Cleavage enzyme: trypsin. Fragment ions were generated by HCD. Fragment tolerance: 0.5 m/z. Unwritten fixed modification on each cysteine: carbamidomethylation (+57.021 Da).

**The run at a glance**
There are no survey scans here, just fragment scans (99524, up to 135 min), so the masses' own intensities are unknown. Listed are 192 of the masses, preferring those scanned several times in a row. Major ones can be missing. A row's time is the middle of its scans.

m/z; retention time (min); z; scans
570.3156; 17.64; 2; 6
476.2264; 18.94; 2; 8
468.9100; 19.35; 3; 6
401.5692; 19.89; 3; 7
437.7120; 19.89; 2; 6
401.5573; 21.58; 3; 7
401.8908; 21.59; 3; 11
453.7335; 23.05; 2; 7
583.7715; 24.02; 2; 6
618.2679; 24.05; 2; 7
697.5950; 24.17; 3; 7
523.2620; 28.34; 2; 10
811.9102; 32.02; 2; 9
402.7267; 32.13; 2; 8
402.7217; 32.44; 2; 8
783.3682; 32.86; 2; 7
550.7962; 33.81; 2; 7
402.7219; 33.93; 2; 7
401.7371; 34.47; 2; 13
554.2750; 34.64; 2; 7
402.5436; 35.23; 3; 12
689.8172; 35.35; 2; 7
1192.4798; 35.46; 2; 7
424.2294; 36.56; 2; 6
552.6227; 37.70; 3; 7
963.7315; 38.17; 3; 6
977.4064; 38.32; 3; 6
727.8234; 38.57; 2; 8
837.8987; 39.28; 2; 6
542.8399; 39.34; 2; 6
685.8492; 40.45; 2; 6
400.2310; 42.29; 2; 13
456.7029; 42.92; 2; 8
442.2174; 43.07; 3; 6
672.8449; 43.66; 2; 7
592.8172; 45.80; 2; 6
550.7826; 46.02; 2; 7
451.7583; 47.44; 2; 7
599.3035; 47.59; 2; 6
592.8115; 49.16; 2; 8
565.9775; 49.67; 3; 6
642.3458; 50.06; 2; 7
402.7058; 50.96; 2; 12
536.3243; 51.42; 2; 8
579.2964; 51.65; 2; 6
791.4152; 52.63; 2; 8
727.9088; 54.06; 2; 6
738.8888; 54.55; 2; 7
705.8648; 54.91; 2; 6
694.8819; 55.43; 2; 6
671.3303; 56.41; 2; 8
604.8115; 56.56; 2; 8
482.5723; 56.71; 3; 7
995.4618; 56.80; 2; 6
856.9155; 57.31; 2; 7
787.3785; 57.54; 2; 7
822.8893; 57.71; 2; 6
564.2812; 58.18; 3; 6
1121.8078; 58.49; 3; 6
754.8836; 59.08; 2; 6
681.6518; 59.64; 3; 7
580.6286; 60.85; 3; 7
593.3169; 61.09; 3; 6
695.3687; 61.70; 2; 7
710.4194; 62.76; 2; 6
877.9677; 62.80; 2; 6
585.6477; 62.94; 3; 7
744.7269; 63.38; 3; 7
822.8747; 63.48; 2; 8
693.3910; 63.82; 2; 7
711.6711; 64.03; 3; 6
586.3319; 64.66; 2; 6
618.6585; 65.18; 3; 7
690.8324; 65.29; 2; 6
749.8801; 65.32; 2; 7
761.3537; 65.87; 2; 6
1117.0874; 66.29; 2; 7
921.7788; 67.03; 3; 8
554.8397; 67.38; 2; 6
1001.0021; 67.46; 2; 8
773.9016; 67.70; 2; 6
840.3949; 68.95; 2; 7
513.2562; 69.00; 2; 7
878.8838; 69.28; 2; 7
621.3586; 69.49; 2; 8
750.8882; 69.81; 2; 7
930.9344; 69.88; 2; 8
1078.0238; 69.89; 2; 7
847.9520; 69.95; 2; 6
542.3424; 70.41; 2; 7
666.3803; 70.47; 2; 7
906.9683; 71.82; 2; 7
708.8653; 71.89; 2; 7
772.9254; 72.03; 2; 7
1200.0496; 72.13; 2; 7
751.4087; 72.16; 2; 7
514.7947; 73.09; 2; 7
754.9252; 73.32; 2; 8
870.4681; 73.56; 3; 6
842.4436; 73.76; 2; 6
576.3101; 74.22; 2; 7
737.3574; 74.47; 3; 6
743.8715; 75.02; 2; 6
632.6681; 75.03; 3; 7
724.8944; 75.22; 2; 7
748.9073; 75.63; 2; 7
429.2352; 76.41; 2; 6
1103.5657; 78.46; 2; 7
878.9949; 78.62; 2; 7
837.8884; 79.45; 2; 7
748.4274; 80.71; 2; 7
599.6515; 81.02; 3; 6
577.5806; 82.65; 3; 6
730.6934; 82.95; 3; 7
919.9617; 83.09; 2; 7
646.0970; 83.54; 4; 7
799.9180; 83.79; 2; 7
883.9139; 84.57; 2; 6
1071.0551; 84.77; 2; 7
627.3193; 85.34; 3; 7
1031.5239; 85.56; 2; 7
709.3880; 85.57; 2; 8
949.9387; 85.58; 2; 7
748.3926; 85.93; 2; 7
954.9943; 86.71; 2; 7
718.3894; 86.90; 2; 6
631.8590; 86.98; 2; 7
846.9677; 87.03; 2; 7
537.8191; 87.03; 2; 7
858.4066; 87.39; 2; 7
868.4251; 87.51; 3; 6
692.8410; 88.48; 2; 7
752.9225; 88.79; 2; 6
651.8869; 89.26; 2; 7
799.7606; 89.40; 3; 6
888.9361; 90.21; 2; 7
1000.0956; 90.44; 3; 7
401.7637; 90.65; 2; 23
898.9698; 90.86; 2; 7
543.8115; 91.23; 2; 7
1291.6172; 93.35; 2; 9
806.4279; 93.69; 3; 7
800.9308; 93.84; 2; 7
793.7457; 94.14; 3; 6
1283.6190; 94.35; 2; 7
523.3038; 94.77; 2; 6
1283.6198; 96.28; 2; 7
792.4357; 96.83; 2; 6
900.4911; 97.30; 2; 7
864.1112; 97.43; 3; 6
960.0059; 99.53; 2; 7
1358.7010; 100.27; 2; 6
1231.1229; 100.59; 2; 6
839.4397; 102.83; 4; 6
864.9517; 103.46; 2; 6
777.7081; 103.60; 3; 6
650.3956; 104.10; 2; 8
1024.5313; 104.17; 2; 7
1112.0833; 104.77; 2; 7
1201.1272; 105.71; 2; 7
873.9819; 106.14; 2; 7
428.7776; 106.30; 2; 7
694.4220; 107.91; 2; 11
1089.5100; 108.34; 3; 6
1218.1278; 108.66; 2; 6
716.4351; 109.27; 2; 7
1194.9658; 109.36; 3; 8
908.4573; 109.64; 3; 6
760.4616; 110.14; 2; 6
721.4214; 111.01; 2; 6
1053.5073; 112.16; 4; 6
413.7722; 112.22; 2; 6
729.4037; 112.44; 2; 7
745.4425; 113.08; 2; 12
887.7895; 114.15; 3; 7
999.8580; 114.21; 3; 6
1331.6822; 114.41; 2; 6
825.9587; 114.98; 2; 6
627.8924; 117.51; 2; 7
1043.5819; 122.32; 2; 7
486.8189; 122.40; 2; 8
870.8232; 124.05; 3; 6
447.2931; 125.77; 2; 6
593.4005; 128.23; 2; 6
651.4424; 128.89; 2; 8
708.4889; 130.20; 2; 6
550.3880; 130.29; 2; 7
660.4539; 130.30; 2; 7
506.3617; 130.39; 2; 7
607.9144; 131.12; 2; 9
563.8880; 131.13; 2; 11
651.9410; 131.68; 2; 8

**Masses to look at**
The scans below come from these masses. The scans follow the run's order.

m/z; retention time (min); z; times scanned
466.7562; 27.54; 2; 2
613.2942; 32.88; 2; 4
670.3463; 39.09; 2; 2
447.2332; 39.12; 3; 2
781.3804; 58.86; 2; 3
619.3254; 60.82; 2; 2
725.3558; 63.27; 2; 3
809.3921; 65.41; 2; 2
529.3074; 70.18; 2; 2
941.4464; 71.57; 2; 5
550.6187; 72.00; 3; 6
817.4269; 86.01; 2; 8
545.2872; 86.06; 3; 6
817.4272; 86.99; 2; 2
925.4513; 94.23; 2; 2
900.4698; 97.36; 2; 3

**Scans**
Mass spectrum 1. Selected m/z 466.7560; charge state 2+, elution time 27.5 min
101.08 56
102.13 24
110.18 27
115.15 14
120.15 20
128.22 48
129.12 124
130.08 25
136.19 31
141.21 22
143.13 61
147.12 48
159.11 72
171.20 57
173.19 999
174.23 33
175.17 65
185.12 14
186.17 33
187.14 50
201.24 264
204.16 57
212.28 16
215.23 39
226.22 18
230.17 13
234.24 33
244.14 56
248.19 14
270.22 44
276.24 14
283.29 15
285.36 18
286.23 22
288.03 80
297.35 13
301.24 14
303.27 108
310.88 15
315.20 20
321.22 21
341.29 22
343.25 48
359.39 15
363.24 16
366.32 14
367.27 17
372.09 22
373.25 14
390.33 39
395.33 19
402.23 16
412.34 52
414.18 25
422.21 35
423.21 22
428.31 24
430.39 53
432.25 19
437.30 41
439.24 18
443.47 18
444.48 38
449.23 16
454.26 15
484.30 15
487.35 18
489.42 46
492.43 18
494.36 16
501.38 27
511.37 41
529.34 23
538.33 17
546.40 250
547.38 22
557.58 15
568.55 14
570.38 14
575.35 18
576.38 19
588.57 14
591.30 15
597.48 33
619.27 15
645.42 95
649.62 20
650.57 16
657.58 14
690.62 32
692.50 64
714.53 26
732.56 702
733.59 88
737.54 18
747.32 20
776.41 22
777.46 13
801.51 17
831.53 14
Candidates, best first: {"TVSVGGEVGK": "99%"}
Ions assigned: y1 = 147.12, y2 = 204.16, y3 = 303.27, y5 = 489.42, y6 = 546.40, y7 = 645.42, y8 = 732.56, b2 = 201.24, b5 = 444.48, b6 = 501.38, y1-H2O = 129.12, y2-H2O = 186.17, y2-NH3 = 187.14, y3-NH3 = 286.23, y6-NH3 = 529.34, y8-H2O = 714.53, b3-H2O = 270.22, a2 = 173.19, y6+i = 547.38, y8+i = 733.59

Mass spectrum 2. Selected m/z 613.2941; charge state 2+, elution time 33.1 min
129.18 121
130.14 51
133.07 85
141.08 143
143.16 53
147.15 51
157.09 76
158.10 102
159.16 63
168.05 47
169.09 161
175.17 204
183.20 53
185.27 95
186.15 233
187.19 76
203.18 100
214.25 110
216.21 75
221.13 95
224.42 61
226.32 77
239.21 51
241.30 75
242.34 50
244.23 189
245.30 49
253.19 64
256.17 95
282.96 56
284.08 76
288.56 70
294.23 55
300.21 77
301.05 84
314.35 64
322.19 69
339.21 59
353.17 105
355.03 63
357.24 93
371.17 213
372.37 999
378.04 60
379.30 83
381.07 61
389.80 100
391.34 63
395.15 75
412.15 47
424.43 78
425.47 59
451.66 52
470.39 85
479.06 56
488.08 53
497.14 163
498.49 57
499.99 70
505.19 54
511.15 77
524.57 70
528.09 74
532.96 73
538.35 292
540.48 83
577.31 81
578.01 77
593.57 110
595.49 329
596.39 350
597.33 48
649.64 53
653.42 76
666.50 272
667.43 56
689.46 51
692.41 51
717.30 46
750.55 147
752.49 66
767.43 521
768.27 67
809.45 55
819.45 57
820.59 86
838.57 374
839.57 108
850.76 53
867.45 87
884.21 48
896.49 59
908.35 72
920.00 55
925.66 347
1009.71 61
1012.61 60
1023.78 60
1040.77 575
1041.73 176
Candidates, best first: {"ANDSATQSYIR": "99%"}
Ions assigned: y1 = 175.17, y4 = 538.35, y5 = 666.50, y6 = 767.43, y7 = 838.57, y8 = 925.66, y9 = 1040.77, b2 = 186.15, y6-NH3 = 750.55, y7-H2O = 820.59, b2-NH3 = 169.09, b3-NH3 = 284.08, b4-NH3 = 371.17, a2 or y1-NH3 = 158.10, y5+i = 667.43, y6+i = 768.27, y7+i = 839.57, y9+i = 1041.73

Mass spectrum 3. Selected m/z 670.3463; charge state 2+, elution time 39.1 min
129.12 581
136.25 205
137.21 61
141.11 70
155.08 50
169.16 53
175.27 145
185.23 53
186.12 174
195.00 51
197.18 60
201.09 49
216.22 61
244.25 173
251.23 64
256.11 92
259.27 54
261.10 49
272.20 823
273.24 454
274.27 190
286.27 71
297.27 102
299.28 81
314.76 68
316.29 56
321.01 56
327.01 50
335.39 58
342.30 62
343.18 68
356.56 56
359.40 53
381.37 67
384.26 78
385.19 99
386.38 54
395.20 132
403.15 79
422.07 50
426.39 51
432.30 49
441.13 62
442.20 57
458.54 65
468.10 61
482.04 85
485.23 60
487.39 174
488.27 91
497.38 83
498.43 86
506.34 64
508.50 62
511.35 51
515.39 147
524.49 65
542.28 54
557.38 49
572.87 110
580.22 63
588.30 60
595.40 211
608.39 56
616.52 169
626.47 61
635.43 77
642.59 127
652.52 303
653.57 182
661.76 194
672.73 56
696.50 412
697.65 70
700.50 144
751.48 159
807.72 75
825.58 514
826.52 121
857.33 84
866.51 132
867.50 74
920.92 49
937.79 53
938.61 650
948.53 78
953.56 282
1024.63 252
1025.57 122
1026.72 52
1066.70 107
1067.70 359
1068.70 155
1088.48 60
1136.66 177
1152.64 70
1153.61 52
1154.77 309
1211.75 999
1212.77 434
Candidates, best first: {"KGSEIETSIYGR": "99%"}
Ions assigned: y1 = 175.27, y3 = 395.20, y4 = 508.50, y5 = 595.40, y6 = 696.50, y7 = 825.58, y8 = 938.61, y9 = 1067.70, y10 = 1154.77, y11 = 1211.75, b2 = 186.12, b5 = 515.39, y10-H2O = 1136.66, b2-NH3 = 169.16, b3-NH3 = 256.11, b4-H2O = 384.26, b4-NH3 = 385.19, b5-H2O = 497.38, b5-NH3 = 498.43, b6-H2O = 626.47, a5 = 487.39, parent-H2O²⁺ = 661.76, Imm-Y = 136.25, y6+i = 697.65, y7+i = 826.52, y9+i = 1068.70, y11+i = 1212.77

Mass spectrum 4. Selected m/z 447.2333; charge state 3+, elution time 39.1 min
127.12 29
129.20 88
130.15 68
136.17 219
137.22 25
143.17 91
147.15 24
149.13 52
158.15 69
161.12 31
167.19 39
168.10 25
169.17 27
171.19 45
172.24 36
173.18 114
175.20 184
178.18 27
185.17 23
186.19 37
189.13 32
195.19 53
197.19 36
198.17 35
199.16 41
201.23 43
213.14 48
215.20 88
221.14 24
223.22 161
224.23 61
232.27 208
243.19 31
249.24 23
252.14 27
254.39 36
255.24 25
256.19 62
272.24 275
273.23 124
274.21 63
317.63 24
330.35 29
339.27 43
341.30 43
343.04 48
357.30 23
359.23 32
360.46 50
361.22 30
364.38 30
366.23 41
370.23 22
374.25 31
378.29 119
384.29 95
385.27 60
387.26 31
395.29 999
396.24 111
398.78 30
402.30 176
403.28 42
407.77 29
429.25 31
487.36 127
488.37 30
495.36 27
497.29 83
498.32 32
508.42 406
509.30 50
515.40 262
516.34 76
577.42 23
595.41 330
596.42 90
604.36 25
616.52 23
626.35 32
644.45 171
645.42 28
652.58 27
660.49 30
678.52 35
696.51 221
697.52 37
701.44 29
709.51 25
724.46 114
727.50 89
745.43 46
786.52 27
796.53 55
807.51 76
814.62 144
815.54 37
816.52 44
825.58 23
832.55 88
Same neutral mass as scan 3, in a different charge state and at about the same time. Shared peaks include scan 3's b2, b5, y1, y3, y4, y5, y6 and y7.
Candidates, best first: {"KGSEIETSIYGR": "99%"}
Ions assigned: y1 = 175.20, y2 = 232.27, y3 = 395.29, y4 = 508.42, y5 = 595.41, y6 = 696.51, y7 = 825.58, b2 = 186.19, b4 = 402.30, b5 = 515.40, b6 = 644.45, b7 = 745.43, b8 = 832.55, y2-NH3 = 215.20, y3-NH3 = 378.29, b4-H2O = 384.29, b5-H2O = 497.29, b7-H2O = 727.50, a5 = 487.36, Imm-Y = 136.17, y3+i = 396.24, b4+i = 403.28, y4+i = 509.30, b5+i = 516.34, y5+i = 596.42, b6+i = 645.42, y6+i = 697.52

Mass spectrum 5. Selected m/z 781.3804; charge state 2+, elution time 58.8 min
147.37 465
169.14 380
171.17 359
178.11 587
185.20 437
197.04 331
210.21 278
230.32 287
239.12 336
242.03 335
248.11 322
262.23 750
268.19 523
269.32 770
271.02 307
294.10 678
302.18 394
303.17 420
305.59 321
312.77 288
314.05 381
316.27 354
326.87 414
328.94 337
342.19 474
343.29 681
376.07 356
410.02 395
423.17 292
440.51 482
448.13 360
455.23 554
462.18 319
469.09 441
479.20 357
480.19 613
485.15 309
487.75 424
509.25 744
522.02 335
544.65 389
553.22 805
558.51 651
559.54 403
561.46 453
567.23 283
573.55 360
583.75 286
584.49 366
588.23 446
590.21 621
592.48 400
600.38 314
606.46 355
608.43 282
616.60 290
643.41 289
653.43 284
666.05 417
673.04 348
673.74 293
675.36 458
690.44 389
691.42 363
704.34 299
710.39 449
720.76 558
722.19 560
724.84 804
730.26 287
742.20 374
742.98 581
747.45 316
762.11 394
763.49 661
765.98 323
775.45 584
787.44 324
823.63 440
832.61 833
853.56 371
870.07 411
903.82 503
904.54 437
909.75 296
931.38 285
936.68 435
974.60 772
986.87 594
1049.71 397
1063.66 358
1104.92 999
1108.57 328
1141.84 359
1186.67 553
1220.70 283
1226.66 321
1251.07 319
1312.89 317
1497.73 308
Candidates, best first: no peptide assigned

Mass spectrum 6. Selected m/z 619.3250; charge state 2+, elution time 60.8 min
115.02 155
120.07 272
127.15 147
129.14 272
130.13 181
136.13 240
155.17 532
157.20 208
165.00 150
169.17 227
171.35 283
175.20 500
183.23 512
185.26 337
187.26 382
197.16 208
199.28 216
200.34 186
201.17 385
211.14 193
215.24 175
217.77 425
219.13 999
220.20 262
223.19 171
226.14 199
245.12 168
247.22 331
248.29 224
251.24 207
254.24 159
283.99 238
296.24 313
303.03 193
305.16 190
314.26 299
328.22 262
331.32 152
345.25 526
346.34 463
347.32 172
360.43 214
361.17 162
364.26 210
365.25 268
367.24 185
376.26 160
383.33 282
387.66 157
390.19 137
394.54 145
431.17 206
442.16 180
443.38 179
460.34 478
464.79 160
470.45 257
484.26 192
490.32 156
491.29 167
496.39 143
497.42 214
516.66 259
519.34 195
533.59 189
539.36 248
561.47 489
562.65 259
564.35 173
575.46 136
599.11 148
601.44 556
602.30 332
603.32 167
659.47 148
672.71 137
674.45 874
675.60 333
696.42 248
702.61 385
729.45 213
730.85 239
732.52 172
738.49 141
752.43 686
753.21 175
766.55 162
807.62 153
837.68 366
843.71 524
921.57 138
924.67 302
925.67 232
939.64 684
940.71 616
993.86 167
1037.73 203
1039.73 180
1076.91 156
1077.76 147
Candidates, best first: {"EALSYLANATGK": "99%"}
Ions assigned: y3 = 305.16, y4 = 376.26, y5 = 490.32, y6 = 561.47, y7 = 674.45, y8 = 837.68, y9 = 924.67, y10 = 1037.73, b2 = 201.17, b3 = 314.26, b5 = 564.35, y1-H2O = 129.14, b2-H2O = 183.23, b3-H2O = 296.24, b4-H2O = 383.33, b6-H2O = 659.47, Imm-Y = 136.13, y7+i = 675.60

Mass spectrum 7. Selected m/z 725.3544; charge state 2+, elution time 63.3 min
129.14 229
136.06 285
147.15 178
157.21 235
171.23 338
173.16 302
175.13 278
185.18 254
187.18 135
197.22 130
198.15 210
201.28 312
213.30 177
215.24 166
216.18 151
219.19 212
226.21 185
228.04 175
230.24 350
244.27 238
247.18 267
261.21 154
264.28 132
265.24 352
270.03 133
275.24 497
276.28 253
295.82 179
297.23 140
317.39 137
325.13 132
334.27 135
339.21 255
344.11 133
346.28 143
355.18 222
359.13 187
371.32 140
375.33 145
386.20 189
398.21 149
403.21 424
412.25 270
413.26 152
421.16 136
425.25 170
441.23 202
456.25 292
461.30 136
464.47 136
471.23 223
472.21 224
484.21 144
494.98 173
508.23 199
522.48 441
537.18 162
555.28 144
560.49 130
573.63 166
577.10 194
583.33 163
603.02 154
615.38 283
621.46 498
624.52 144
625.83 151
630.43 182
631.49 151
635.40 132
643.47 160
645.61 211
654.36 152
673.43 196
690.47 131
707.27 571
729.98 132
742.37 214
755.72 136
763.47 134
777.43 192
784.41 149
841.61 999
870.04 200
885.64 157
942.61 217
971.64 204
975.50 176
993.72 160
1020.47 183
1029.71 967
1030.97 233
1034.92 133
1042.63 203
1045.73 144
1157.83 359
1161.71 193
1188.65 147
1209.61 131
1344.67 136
Candidates, best first: {"EYQSTGYVFVTR": "99%"}
Ions assigned: y1 = 175.13, y2 = 276.28, y3 = 375.33, y4 = 522.48, y5 = 621.46, y7 = 841.61, y8 = 942.61, y9 = 1029.71, y10 = 1157.83, b4 = 508.23, y1-H2O = 157.21, b2-H2O = 275.24, b3-H2O = 403.21, a2 = 265.24

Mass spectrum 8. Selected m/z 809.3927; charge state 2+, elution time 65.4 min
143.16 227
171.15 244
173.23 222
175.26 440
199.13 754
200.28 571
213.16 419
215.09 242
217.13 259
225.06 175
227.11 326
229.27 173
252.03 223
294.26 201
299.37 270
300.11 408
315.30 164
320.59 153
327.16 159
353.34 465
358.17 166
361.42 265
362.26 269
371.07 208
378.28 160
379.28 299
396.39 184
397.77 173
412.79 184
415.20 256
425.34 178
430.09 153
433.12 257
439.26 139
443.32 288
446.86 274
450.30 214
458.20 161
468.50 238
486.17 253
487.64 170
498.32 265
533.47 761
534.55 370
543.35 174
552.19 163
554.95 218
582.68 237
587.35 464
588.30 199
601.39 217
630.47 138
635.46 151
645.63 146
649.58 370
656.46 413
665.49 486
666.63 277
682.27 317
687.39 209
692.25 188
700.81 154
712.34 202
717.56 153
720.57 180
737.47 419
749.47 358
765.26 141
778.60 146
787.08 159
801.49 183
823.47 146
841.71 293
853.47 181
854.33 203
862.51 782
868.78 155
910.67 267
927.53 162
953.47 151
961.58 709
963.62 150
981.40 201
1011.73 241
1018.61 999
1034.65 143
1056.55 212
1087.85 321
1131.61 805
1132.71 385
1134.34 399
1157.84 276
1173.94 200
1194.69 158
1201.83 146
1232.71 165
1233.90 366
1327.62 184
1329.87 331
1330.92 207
Candidates, best first: {"ESAPTLGVITDGDADR as its M+1 isotope": "99%"}
Ions assigned: y1 = 175.26, y3 = 361.42, y5 = 533.47, y7 = 749.47, y8 = 862.51, y9 = 961.58, y10 = 1018.61, y11 = 1131.61, y12 = 1232.71, y13 = 1329.87, y13²⁺ = 665.49, b2 = 217.13, b7 = 656.46, b2-H2O = 199.13, b8-H2O = 737.47, y11+i = 1132.71, y13+i = 1330.92

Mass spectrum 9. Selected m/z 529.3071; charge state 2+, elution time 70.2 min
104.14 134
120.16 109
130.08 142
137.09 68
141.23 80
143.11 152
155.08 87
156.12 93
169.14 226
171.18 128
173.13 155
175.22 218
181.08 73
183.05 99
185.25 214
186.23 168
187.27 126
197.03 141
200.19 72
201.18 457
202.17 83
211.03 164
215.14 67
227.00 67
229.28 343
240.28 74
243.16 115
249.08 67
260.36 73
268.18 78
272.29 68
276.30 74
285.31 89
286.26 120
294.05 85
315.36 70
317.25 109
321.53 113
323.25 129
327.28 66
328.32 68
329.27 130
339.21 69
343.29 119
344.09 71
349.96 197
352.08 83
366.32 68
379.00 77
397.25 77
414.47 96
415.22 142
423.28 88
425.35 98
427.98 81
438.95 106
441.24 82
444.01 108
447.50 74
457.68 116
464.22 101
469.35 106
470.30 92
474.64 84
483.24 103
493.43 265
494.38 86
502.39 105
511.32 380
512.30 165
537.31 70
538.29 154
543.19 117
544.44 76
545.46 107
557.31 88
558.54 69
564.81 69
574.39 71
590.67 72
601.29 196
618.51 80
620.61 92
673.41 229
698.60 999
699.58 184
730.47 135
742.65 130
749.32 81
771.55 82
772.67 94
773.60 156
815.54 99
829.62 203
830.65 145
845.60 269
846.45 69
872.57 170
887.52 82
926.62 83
Candidates, best first: {"EVMPVLLTR": "99%"}
Ions assigned: y1 = 175.22, y2 = 276.30, y4 = 502.39, y6 = 698.60, y6²⁺ = 349.96, y7 = 829.62, b2 = 229.28, a2 = 201.18, Imm-M = 104.14, y6+i = 699.58

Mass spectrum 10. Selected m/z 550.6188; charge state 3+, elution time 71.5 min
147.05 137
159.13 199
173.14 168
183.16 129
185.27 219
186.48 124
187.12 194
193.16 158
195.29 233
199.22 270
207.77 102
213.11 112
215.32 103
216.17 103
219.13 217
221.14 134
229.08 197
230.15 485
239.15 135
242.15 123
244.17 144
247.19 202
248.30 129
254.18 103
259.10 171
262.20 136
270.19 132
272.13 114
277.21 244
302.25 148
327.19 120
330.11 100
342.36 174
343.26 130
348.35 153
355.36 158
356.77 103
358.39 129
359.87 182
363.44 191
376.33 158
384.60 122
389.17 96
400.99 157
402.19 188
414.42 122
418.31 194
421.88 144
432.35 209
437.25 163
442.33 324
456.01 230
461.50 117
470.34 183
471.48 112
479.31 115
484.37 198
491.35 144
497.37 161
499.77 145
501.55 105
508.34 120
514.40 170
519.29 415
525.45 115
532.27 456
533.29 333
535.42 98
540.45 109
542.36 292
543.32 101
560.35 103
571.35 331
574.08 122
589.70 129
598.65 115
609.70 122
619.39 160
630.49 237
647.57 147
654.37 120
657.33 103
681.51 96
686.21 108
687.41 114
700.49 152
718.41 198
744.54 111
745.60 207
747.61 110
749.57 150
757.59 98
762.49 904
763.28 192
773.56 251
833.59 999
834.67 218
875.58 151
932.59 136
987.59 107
Candidates, best first: {"TQLVEM[+15.9949]VADQTGLTK": "99%"}
Ions assigned: y4 = 418.31, y5 = 519.29, y7 = 762.49, y8 = 833.59, y9 = 932.59, y10²⁺ = 540.45, y12²⁺ = 654.37, b2 = 230.15, b4 = 442.33, b5 = 571.35, b6 = 718.41, b2-NH3 = 213.11, y8+i = 834.67

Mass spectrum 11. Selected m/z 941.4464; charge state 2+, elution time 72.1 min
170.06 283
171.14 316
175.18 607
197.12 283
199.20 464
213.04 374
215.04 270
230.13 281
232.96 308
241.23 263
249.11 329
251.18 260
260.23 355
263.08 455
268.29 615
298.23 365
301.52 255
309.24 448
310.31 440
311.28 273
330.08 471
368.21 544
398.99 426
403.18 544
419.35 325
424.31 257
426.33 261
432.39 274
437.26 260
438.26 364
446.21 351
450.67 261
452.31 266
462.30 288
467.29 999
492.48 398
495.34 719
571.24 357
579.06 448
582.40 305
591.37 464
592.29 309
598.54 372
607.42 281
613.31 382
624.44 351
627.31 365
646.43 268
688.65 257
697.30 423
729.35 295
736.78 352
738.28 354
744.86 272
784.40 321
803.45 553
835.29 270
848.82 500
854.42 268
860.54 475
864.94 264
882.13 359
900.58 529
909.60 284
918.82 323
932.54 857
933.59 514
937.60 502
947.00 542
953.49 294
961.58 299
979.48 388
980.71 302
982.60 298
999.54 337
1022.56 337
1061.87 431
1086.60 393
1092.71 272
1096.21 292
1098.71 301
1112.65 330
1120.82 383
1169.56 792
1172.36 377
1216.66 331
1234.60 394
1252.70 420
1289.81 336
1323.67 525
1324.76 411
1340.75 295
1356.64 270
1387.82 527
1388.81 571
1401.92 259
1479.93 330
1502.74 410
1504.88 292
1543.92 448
Candidates, best first: {"APVAGVAM[+15.9949]GLVM[+15.9949]EGDNYR": "99%"}
Ions assigned: y1 = 175.18, y3 = 452.31, y5 = 624.44, y7 = 900.58, y8 = 999.54, y9 = 1112.65, y10 = 1169.56, y12 = 1387.82, y14 = 1543.92, b3 = 268.29, b6 = 495.34, b11 = 982.60, y5-NH3 = 607.42, parent-H2O²⁺ = 932.54, y12+i = 1388.81

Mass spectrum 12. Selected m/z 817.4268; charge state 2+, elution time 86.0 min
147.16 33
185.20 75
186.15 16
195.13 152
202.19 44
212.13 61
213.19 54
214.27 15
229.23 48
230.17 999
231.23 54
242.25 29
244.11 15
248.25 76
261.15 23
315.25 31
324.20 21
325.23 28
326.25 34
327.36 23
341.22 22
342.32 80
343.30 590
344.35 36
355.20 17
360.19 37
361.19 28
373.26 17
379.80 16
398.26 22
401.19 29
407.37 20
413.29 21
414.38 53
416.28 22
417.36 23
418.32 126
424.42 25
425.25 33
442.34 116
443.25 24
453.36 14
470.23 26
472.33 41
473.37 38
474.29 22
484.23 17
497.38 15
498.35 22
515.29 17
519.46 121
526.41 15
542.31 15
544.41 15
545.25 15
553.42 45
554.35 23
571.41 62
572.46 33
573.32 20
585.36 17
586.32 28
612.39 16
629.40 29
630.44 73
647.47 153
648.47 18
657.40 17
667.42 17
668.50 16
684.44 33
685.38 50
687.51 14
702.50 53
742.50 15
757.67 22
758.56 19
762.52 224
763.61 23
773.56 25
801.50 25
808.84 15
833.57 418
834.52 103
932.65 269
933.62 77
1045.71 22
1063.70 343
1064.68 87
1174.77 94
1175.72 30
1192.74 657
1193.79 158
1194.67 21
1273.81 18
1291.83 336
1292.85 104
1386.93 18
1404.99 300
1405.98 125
Compared with scan 10, this peptide measures about 16.00 Da lighter. The peaks in common include scan 10's b2, b4, b5, y4, y5, y7, y8 and y9. Moved by the same mass: that scan's b6 to 702.50.
Candidates, best first: {"TQLVEMVADQTGLTK": "99%"}
Ions assigned: y1 = 147.16, y2 = 248.25, y4 = 418.32, y5 = 519.46, y6 = 647.47, y7 = 762.52, y8 = 833.57, y8²⁺ = 417.36, y9 = 932.65, y10 = 1063.70, y11 = 1192.74, y12 = 1291.83, y13 = 1404.99, b2 = 230.17, b3 = 343.30, b4 = 442.34, b5 = 571.41, b6 = 702.50, b7 = 801.50, y6-H2O = 629.40, y6-NH3 = 630.44, y10-H2O = 1045.71, y11-H2O = 1174.77, b2-H2O = 212.13, b3-H2O = 325.23, b3-NH3 = 326.25, b4-H2O = 424.42, b5-H2O = 553.42, b6-H2O = 684.44, b6-NH3 = 685.38, a2 = 202.19, a3 = 315.25, a4 = 414.38, a7 = 773.56, b4+i = 443.25, y6+i = 648.47, y7+i = 763.61, y8+i = 834.52, y9+i = 933.62, y10+i = 1064.68, y11+i = 1193.79, y12+i = 1292.85, y13+i = 1405.98

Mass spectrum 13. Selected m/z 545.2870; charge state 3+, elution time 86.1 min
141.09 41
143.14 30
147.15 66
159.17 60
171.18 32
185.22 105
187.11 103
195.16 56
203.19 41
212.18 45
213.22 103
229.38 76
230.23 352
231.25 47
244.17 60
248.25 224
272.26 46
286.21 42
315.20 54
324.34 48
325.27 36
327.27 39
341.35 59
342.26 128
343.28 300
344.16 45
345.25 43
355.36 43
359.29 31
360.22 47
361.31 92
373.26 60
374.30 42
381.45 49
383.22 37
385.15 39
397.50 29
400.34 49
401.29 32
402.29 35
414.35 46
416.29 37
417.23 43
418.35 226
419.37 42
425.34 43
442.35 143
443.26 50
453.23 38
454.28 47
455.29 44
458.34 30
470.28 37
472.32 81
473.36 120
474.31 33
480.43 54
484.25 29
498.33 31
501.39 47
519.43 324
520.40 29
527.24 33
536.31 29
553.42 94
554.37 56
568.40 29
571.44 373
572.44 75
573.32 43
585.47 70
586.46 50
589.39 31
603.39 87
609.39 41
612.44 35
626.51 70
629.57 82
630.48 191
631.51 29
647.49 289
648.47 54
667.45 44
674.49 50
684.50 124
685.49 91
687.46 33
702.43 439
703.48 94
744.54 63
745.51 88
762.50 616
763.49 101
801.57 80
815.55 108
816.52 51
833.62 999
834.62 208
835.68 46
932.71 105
Same neutral mass as scan 12, at another charge and at about the same time. Recurring here: scan 12's y1, y2, y4, y5, y6, y7, y8 and y9.
Candidates, best first: {"TQLVEMVADQTGLTK": "99%"}
Ions assigned: y1 = 147.15, y2 = 248.25, y3 = 361.31, y4 = 418.35, y5 = 519.43, y6 = 647.49, y7 = 762.50, y8 = 833.62, y9 = 932.71, b2 = 230.23, b3 = 343.28, b4 = 442.35, b5 = 571.44, b6 = 702.43, b7 = 801.57, y4-H2O = 400.34, y5-H2O = 501.39, y6-NH3 = 630.48, y7-NH3 = 745.51, y8-H2O = 815.55, b2-H2O = 212.18, b2-NH3 = 213.22, b4-NH3 = 425.34, b5-H2O = 553.42, b6-H2O = 684.50, y4+i = 419.37, b4+i = 443.26, y5+i = 520.40, b5+i = 572.44, y6-NH3+i = 631.51, y6+i = 648.47, b6+i = 703.48, y7+i = 763.49, y8+i = 834.62

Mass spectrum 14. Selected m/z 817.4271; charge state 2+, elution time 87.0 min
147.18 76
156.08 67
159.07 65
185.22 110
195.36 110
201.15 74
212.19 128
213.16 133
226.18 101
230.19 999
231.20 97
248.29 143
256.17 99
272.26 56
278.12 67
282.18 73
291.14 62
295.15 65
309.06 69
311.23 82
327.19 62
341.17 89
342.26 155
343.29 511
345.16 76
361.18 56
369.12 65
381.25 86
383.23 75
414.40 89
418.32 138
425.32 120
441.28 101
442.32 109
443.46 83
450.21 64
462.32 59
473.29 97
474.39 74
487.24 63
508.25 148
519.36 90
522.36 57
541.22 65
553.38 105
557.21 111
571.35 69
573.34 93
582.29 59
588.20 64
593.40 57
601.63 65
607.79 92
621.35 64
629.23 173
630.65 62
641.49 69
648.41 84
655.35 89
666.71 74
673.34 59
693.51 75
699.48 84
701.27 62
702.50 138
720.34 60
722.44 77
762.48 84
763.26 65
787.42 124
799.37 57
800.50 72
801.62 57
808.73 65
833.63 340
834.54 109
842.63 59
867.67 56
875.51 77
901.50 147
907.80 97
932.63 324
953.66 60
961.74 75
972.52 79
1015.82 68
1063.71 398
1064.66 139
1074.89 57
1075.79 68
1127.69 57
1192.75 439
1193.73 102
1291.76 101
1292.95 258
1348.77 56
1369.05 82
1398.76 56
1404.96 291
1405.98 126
Same neutral mass as scan 13, at another charge. Shared peaks include scan 13's b6, y1, y2, y4, y5, y7, y8 and y9.
Candidates, best first: {"TQLVEMVADQTGLTK": "99%"}
Ions assigned: y1 = 147.18, y2 = 248.29, y4 = 418.32, y5 = 519.36, y7 = 762.48, y8 = 833.63, y9 = 932.63, y10 = 1063.71, y11 = 1192.75, y12 = 1291.76, y13 = 1404.96, b2 = 230.19, b3 = 343.29, b4 = 442.32, b5 = 571.35, b6 = 702.50, b2-H2O = 212.19, b2-NH3 = 213.16, b4-NH3 = 425.32, b5-H2O = 553.38, a4 = 414.40, parent-H2O²⁺ = 808.73, y8+i = 834.54, y10+i = 1064.66, y11+i = 1193.73, y13+i = 1405.98

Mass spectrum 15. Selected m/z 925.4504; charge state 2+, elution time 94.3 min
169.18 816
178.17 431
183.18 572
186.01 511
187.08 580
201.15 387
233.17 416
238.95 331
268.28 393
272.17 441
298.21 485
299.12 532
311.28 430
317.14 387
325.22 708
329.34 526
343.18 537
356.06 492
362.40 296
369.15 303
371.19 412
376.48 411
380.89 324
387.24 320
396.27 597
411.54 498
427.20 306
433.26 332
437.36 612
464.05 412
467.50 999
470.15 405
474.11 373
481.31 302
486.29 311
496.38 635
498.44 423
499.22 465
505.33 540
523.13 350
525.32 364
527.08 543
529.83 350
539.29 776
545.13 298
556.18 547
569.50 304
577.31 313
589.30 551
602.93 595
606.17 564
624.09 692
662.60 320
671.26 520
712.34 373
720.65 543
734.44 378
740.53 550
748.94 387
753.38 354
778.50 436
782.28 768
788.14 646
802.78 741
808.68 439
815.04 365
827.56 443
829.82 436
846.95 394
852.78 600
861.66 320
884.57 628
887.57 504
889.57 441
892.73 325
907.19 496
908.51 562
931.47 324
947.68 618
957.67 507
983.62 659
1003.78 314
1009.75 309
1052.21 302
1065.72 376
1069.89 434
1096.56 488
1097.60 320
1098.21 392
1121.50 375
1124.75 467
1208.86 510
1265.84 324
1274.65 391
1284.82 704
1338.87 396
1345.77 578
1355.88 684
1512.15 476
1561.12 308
Candidates, best first: {"APVAGVAMGLVMEGDNYR": "99%"}
Ions assigned: y6 = 753.38, y7 = 884.57, y8 = 983.62, y9 = 1096.56, y11 = 1284.82, y12 = 1355.88, b2 = 169.18, b3 = 268.28, b5 = 396.27, y9+i = 1097.60

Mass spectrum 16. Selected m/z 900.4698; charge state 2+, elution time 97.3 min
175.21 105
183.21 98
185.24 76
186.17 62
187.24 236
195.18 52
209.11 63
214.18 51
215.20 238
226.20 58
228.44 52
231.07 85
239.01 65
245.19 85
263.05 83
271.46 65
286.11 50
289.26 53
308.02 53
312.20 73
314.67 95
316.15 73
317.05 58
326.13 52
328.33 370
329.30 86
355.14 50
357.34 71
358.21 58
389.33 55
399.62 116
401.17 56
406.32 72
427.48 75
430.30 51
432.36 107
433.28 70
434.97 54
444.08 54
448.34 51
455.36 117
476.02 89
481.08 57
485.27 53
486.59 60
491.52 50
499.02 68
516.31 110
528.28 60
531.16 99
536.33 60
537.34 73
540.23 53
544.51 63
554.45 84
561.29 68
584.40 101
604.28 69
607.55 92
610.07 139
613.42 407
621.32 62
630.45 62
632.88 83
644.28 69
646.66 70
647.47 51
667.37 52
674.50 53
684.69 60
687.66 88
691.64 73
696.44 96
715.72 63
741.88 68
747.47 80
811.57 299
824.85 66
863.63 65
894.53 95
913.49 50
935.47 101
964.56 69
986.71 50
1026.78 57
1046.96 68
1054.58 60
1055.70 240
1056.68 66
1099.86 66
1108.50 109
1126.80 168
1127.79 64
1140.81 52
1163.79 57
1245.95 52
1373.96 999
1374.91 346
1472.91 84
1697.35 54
Candidates, best first: {"AGIDFGIAPFPTPPGASGK": "90%"}
Ions assigned: y6 = 516.31, y7 = 613.42, y9 = 811.57, y9²⁺ = 406.32, y11 = 1055.70, y12 = 1126.80, b4 = 357.34, b6 = 561.29, b7 = 674.50, y2-NH3 = 187.24, y8-H2O = 696.44, a3 = 214.18, y11+i = 1056.68, y12+i = 1127.79

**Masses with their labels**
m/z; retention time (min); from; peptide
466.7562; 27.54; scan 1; TVSVGGEVGK
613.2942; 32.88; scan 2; ANDSATQSYIR
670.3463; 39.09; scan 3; KGSEIETSIYGR
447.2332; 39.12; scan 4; KGSEIETSIYGR
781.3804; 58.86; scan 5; not assigned
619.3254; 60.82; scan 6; EALSYLANATGK
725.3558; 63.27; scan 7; EYQSTGYVFVTR
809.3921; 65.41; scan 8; ESAPTLGVITDGDADR as its M+1 isotope
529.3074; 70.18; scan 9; EVMPVLLTR
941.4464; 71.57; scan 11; APVAGVAM[+15.9949]GLVM[+15.9949]EGDNYR
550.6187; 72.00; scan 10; TQLVEM[+15.9949]VADQTGLTK
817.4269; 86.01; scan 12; TQLVEMVADQTGLTK
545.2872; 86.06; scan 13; TQLVEMVADQTGLTK
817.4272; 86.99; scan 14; TQLVEMVADQTGLTK
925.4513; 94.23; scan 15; APVAGVAMGLVMEGDNYR
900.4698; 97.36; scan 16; AGIDFGIAPFPTPPGASGK